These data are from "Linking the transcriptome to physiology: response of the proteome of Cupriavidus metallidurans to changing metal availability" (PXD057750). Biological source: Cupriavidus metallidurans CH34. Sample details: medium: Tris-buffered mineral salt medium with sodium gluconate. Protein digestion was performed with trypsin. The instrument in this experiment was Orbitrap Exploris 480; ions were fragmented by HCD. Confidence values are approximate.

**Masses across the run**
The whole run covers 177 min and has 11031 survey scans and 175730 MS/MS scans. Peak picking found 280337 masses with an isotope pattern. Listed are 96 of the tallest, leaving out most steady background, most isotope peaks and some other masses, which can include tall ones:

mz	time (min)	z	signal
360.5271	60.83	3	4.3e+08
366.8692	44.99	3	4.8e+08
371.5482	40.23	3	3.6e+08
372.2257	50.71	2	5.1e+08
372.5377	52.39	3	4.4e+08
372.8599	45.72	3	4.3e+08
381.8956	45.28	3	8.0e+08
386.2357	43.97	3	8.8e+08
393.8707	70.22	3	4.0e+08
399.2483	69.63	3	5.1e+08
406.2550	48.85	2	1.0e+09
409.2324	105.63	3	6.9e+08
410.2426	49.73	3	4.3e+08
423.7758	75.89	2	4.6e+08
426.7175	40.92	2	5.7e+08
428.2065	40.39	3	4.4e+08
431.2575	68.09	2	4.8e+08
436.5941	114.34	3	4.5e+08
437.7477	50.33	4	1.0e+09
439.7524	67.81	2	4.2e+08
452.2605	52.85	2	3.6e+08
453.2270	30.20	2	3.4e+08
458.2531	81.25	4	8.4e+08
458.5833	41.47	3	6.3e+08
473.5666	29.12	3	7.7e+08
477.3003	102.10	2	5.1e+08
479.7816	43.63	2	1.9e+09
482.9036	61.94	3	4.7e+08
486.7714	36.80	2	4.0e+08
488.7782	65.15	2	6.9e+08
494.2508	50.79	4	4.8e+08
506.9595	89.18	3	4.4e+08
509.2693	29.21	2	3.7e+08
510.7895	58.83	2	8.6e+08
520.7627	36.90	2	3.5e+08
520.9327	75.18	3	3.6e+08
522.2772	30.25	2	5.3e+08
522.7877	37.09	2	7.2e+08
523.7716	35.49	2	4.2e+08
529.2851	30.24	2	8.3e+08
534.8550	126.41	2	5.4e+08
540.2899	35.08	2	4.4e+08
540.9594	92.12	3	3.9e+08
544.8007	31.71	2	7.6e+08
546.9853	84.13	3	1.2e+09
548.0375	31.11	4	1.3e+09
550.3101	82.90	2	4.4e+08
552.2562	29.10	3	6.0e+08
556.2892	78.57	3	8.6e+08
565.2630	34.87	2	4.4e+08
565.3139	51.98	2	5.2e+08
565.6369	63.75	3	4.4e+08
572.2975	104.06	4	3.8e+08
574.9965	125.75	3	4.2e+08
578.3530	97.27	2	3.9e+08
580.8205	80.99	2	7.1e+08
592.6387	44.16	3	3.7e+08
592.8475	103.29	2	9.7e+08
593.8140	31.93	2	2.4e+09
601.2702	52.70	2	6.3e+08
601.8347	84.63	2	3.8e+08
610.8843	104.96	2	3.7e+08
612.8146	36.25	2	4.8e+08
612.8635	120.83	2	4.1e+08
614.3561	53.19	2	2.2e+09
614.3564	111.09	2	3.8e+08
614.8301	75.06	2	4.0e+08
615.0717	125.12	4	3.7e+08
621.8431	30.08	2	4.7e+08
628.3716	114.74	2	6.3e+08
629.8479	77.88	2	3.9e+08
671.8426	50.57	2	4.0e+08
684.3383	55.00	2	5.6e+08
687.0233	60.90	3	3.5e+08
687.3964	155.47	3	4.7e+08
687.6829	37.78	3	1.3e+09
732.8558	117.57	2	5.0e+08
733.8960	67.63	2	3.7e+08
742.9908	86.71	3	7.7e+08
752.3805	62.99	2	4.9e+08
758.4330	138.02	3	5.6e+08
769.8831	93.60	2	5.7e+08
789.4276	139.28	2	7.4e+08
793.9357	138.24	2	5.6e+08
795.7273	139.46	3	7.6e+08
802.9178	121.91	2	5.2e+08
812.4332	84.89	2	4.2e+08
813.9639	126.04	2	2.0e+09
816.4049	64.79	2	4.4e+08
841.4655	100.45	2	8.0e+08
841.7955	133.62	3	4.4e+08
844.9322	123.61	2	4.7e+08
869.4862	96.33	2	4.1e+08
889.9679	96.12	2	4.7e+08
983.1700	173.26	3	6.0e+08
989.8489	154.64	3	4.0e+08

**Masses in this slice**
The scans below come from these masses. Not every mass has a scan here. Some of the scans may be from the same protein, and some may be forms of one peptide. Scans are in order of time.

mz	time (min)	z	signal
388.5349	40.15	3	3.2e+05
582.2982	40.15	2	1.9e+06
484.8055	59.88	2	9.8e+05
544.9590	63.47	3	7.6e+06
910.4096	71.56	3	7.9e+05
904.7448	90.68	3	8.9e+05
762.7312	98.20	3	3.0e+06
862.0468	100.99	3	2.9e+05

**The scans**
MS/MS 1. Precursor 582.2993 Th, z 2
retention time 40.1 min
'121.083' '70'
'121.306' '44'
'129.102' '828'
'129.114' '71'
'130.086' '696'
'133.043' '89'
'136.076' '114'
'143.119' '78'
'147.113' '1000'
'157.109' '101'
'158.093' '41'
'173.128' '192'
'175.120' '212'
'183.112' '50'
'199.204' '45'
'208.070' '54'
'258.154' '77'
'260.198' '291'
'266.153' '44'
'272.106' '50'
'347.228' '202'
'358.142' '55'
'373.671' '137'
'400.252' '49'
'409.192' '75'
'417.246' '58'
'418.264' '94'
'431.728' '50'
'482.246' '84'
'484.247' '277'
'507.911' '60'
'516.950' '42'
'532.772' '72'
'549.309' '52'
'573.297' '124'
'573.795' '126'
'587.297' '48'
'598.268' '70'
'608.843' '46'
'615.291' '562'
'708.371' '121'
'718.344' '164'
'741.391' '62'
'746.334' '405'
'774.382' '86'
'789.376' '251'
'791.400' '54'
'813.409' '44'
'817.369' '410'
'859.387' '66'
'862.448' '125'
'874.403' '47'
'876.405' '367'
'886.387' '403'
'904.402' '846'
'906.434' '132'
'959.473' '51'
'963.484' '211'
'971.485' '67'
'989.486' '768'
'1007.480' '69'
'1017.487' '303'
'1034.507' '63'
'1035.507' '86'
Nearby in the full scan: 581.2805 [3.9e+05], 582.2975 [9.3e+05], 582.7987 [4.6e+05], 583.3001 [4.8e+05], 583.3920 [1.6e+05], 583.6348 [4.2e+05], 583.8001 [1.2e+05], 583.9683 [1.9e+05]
Peaks accounted for: 147.113 is y1+ | 260.198 is y2+ | 347.228 is y3+ | 418.264 is y4+ | 549.309 is y5+ | 906.434 is y8+ | 1007.480 is y9+ | 258.154 is b2+ | 484.247 is b4+ | 615.291 is b5+ | 746.334 is b6+ | 373.671 is b6++ | 817.369 is b7+ | 409.192 is b7++ | 904.402 is b8+ | 1017.487 is b9+ | 129.102 is y1-H2O+ | 130.086 is y1-NH3+ | 400.252 is y4-H2O+ | 266.153 is y5-H2O++ | 989.486 is y9-H2O+ | 598.268 is b5-NH3+ | 886.387 is b8-H2O+ | 129.114 is a1+ | 587.297 is a5+ | 789.376 is a7+ | 876.405 is a8+ | 573.297 is precursor-H2O++ | 573.795 is precursor-NH3++ | 358.142 is int(PEM)
Best hit: RTPEMMASLK
Assignment confidence: 0.99

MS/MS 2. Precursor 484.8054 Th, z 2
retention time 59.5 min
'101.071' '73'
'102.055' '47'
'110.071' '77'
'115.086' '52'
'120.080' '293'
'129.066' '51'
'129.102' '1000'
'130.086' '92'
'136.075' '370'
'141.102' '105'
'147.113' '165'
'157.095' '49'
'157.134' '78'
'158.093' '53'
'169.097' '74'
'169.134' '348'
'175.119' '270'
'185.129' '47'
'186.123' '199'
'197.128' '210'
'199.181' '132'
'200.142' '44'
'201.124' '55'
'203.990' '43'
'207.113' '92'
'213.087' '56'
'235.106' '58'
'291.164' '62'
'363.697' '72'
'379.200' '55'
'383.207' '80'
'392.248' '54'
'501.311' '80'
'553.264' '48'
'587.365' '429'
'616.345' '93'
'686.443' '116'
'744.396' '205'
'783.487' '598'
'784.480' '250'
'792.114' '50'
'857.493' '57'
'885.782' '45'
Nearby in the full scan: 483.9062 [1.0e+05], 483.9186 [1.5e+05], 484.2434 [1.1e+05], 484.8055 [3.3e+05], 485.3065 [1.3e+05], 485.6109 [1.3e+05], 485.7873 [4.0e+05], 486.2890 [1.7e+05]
Peaks accounted for: 175.119 is y1+ | 587.365 is y4+ | 783.487 is y6+ | 392.248 is y6++ | 186.123 is b2+ | 158.093 is y1-NH3+ | 169.097 is b2-NH3+ | 383.207 is int(PVW)
Best hit: GKPVWILR
Assignment confidence: 0.95

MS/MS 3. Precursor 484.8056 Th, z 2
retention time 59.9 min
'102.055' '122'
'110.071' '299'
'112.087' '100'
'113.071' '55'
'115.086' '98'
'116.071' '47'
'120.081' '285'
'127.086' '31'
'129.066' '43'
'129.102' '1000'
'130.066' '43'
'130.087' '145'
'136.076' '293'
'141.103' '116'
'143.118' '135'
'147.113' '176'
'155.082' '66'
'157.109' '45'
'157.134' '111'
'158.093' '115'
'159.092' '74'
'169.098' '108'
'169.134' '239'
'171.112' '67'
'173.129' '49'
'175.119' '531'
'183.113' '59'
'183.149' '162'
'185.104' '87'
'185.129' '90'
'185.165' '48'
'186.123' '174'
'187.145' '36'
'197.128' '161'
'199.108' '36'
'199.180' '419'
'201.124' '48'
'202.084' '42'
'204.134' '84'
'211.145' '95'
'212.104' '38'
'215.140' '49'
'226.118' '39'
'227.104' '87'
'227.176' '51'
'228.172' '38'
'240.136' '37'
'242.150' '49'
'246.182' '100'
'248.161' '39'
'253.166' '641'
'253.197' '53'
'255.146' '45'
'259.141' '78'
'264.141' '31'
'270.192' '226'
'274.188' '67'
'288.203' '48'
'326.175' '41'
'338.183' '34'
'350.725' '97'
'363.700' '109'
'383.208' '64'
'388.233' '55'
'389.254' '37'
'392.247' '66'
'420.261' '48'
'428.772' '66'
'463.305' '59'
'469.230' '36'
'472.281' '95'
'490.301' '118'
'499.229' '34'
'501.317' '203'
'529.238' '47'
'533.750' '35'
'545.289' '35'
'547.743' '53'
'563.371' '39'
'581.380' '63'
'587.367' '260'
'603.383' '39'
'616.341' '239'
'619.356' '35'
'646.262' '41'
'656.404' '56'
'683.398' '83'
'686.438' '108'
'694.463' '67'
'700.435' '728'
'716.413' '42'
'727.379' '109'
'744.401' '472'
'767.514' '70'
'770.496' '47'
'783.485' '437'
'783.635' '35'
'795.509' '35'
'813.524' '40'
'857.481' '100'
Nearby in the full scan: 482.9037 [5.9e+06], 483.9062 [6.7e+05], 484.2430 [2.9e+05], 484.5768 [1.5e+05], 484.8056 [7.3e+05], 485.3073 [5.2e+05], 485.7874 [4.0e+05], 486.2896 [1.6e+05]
The same precursor as scan 2 and at about the same time. The peaks in common include that scan's b2+, y1+, y4+, y6+ and y6++.
Peaks accounted for: 175.119 is y1+ | 288.203 is y2+ | 587.367 is y4+ | 686.438 is y5+ | 783.485 is y6+ | 392.247 is y6++ | 186.123 is b2+ | 157.109 is y1-H2O+ | 158.093 is y1-NH3+ | 270.192 is y2-H2O+ | 169.098 is b2-NH3+ | 183.113 is b4-NH3++ | 112.087 is imm. R-NH3 | 159.092 is imm. W
Best hit: GKPVWILR
Assignment confidence: 0.95

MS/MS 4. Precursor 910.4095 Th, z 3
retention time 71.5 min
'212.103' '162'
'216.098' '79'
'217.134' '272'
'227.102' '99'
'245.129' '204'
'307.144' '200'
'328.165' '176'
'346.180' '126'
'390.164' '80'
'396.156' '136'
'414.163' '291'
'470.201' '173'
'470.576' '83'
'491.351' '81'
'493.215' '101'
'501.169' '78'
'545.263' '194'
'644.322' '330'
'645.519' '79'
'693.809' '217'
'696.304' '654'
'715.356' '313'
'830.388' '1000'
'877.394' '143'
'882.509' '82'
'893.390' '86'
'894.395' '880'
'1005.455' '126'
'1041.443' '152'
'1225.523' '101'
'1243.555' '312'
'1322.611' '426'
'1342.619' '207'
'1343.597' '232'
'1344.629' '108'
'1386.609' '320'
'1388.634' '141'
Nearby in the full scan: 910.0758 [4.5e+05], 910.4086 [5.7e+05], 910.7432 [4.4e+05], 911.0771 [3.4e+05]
Peaks accounted for: 307.144 is y2+ | 470.201 is y3+ | 696.304 is y5+ | 894.395 is y7+ | 1041.443 is y8+ | 1386.609 is y11+ | 693.809 is y11++ | 545.263 is b5+ | 644.322 is b6+ | 715.356 is b7+ | 830.388 is b8+ | 1243.555 is b12+ | 1342.619 is b13+ | 1322.611 is y11-CH4SO+ | 1225.523 is b12-H2O+ | 212.103 is int(PN) | 217.134 is int(PF-CO) | 227.102 is int(PE) | 245.129 is int(PF) | 328.165 is int(PFT-H2O) | 346.180 is int(PFT) | 390.164 is int(PEY) | 414.163 is int(DPNS) | 493.215 is int(PFTM[Oxidation])
Best hit: KTDAEVADPNSDVPFTM[Oxidation]PTPEYC[Carbamidomethyl]K via the M+1 peak
Assignment confidence: 0.90

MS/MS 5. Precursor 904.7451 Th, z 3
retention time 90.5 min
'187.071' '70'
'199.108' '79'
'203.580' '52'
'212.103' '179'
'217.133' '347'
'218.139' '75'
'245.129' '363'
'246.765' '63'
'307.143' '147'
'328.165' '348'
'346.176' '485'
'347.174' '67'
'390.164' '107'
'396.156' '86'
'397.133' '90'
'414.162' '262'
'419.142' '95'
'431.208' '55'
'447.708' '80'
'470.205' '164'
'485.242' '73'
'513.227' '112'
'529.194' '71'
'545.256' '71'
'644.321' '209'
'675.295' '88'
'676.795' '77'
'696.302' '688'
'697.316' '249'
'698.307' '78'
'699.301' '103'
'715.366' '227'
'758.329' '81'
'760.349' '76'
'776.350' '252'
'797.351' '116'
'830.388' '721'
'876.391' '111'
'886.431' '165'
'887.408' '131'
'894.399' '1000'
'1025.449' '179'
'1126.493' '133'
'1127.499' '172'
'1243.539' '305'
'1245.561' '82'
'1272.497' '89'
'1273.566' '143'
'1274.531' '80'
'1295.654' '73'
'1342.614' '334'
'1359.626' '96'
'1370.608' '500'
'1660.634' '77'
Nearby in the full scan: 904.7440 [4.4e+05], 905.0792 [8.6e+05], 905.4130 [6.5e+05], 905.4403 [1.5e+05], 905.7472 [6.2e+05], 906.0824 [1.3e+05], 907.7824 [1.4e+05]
Peaks accounted for: 307.143 is y2+ | 470.205 is y3+ | 696.302 is y5+ | 797.351 is y6+ | 894.399 is y7+ | 447.708 is y7++ | 1025.449 is y8+ | 513.227 is y8++ | 1126.493 is y9+ | 1273.566 is y10+ | 1370.608 is y11+ | 545.256 is b5+ | 644.321 is b6+ | 715.366 is b7+ | 830.388 is b8+ | 1243.539 is b12+ | 1342.614 is b13+ | 876.391 is y7-H2O+ | 676.795 is y11-H2O++ | 1274.531 is b23-H2O++ | 187.071 is int(DA) | 199.108 is int(PT) | 212.103 is int(PN) | 217.133 is int(PF-CO) | 245.129 is int(PF) | 328.165 is int(PFT-H2O) | 346.176 is int(PFT) | 390.164 is int(PEY) | 414.162 is int(DPNS) | 218.139 is int(PF-CO) iso1 | 1127.499 is y9+ iso1
Best hit: KTDAEVADPNSDVPFTMPTPEYC[Carbamidomethyl]K
Assignment confidence: 0.99

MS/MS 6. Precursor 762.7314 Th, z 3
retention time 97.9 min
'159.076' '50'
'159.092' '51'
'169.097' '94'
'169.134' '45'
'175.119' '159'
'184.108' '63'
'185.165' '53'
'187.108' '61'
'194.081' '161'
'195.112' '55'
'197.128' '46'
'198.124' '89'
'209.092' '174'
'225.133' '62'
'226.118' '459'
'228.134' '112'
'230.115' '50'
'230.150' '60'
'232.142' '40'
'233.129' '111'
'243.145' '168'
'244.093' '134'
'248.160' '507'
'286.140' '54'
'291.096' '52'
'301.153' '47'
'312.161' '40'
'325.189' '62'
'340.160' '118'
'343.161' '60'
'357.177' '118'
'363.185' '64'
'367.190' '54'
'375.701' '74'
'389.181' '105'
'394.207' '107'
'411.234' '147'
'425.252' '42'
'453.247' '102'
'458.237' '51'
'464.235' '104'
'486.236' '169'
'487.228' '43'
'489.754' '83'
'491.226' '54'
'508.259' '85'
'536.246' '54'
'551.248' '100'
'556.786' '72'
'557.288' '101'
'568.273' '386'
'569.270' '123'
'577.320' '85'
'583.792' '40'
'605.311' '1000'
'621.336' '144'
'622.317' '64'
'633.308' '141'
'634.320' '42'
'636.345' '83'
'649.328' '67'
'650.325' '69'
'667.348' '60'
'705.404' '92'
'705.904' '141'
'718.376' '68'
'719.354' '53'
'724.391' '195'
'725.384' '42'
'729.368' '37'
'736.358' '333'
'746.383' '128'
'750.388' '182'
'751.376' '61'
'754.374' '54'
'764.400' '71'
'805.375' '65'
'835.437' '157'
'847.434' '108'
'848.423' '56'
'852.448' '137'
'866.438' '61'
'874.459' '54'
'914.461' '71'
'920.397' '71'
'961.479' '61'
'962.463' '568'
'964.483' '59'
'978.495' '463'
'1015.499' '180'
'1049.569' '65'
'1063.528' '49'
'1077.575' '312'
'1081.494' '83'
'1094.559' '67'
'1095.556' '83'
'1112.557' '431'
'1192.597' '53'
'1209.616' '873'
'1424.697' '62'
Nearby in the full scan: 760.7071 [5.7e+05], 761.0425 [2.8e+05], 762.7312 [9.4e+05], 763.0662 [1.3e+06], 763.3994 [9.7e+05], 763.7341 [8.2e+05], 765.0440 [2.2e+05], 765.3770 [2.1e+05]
Peaks accounted for: 248.160 is y2+ | 363.185 is y3+ | 464.235 is y4+ | 577.320 is y5+ | 724.391 is y6+ | 852.448 is y7+ | 1015.499 is y8+ | 508.259 is y8++ | 1112.557 is y9+ | 556.786 is y9++ | 1209.616 is y10+ | 605.311 is y10++ | 243.145 is b2+ | 411.234 is b4+ | 636.345 is b6+ | 750.388 is b7+ | 375.701 is b7++ | 978.495 is b9+ | 489.754 is b9++ | 1077.575 is b10+ | 230.150 is y2-H2O+ | 1094.559 is y9-H2O+ | 1192.597 is y10-NH3+ | 225.133 is b2-H2O+ | 226.118 is b2-NH3+ | 394.207 is b4-NH3+ | 367.190 is b7-NH3++ | 961.479 is b9-NH3+ | 1049.569 is a10+ | 169.097 is int(PA) | 169.134 is int(VP-CO) | 195.112 is int(PP) | 197.128 is int(VP) | 228.134 is int(NL) | 340.160 is int(PQN) | 343.161 is int(NLD) | 389.181 is int(PYQ) | 453.247 is int(PQNL) | 486.236 is int(PPYQ) | 568.273 is int(PQNLD) | 621.336 is int(PAPQNL) | 633.308 is int(PPYQF) | 746.383 is int(PPYQFL) | 1095.556 is y9-H2O+ iso1
Best hit: NKPAPQNLDVPPYQFLTDTK
Assignment confidence: 0.99

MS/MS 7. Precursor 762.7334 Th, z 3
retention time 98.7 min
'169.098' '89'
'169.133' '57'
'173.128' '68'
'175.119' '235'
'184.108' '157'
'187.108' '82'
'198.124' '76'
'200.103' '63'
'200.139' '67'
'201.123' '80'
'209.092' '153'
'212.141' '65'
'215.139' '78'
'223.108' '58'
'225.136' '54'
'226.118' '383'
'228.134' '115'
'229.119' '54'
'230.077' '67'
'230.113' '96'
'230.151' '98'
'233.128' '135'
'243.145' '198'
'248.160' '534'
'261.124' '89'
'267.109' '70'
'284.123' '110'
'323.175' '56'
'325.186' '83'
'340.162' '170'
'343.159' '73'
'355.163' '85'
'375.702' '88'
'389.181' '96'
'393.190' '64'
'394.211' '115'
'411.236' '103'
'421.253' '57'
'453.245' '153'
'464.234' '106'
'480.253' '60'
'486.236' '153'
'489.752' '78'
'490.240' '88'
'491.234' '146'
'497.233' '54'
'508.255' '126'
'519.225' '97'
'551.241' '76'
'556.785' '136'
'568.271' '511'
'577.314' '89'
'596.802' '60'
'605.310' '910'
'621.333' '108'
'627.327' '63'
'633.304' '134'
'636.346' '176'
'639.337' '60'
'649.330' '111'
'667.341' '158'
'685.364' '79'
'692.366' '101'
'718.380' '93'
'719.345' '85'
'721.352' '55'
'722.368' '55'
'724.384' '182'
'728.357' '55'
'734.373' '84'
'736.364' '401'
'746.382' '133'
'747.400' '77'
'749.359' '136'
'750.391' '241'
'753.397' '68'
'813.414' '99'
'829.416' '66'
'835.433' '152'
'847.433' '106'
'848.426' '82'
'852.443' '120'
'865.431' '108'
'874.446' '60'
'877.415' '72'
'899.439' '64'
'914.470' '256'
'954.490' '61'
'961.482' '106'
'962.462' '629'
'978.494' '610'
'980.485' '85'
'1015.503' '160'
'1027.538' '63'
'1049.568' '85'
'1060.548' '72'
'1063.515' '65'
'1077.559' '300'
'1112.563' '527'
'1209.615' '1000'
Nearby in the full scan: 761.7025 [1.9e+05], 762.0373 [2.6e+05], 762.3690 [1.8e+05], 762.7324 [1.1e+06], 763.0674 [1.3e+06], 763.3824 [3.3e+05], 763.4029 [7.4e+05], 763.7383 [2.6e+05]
Same precursor as scan 6. Recurring here: that scan's y6+, y7+, y8+, y8++, y9+, y9++, y10+ and y10++.
Peaks accounted for: 248.160 is y2+ | 464.234 is y4+ | 577.314 is y5+ | 724.384 is y6+ | 852.443 is y7+ | 1015.503 is y8+ | 508.255 is y8++ | 1112.563 is y9+ | 556.785 is y9++ | 1209.615 is y10+ | 605.310 is y10++ | 243.145 is b2+ | 411.236 is b4+ | 636.346 is b6+ | 750.391 is b7+ | 375.702 is b7++ | 978.494 is b9+ | 489.752 is b9++ | 1077.559 is b10+ | 230.151 is y2-H2O+ | 835.433 is y7-NH3+ | 596.802 is y10-NH3++ | 225.136 is b2-H2O+ | 226.118 is b2-NH3+ | 323.175 is b3-NH3+ | 394.211 is b4-NH3+ | 961.482 is b9-NH3+ | 1060.548 is b10-NH3+ | 627.327 is b12-H2O++ | 1049.568 is a10+ | 169.098 is int(PA) | 200.139 is int(NL-CO) | 201.123 is int(LD-CO) | 215.139 is int(LT) | 228.134 is int(NL) | 229.119 is int(LD) | 233.128 is int(PY-CO) | 261.124 is int(PY) | 340.162 is int(PQN) | 343.159 is int(NLD) | 389.181 is int(PYQ) | 453.245 is int(PQNL) | 486.236 is int(PPYQ) | 568.271 is int(PQNLD) | 621.333 is int(PAPQNL) | 633.304 is int(PPYQF) | 649.330 is int(PYQFL) | 667.341 is int(PQNLDV) | 746.382 is int(PPYQFL)
Best hit: NKPAPQNLDVPPYQFLTDTK
Assignment confidence: 0.99

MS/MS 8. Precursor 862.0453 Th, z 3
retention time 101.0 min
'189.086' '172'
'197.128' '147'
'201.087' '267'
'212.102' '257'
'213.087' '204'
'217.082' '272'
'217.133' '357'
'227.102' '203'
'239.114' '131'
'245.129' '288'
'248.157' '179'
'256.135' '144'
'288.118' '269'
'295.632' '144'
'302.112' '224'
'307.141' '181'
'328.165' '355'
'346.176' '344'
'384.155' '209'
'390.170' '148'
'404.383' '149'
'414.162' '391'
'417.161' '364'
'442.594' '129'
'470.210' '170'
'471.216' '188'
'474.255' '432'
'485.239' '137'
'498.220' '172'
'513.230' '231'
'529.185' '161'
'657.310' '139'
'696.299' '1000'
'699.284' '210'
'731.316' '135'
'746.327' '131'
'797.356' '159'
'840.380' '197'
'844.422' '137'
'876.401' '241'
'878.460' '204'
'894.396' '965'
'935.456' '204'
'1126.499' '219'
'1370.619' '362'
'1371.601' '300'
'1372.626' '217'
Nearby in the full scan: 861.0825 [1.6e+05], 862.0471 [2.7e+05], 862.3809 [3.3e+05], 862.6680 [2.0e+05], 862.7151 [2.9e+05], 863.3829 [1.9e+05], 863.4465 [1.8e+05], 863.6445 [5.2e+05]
Relative to scan 5, the neutral mass is about 128.10 Da lighter. Recurring here: that scan's y2+, y3+, y5+, y6+, y7+, y8++, y9+ and y11+. Moved by the same mass: that scan's b5+ to 417.161 (b4+ here).
Peaks accounted for: 307.141 is y2+ | 470.210 is y3+ | 696.299 is y5+ | 797.356 is y6+ | 894.396 is y7+ | 513.230 is y8++ | 1126.499 is y9+ | 1370.619 is y11+ | 217.082 is b2+ | 288.118 is b3+ | 417.161 is b4+ | 390.170 is y6-H2O++ | 876.401 is y7-H2O+ | 498.220 is b5-H2O+ | 189.086 is a2+ | 197.128 is int(VP) | 201.087 is int(AE) | 212.102 is int(PN) | 213.087 is int(DP) | 217.133 is int(PF-CO) | 227.102 is int(PE) | 245.129 is int(PF) | 328.165 is int(PFT-H2O) | 346.176 is int(PFT) | 414.162 is int(DPNS)
Best hit: TDAEVADPNSDVPFTMPTPEYC[Carbamidomethyl]K
Assignment confidence: 0.99

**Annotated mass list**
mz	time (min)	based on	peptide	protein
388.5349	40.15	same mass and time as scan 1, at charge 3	RTPEMMASLK	petA
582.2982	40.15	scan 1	RTPEMMASLK	petA
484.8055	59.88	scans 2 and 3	GKPVWILR	petA
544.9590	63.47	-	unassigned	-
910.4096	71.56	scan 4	KTDAEVADPNSDVPFTM[Oxidation]PTPEYC[Carbamidomethyl]K via the M+1 peak	petA
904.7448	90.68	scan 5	KTDAEVADPNSDVPFTMPTPEYC[Carbamidomethyl]K	petA
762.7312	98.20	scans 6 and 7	NKPAPQNLDVPPYQFLTDTK	petA
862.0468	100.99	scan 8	TDAEVADPNSDVPFTMPTPEYC[Carbamidomethyl]K	petA

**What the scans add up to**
- Scans 1, 2, 3, 4, 5, 6, 7 and 8: 5 peptides of Ubiquinol-cytochrome c reductase iron-sulfur subunit (petA, Q1LIC4). These scans cover residues 72-113 and 175-194 of its 205 residues.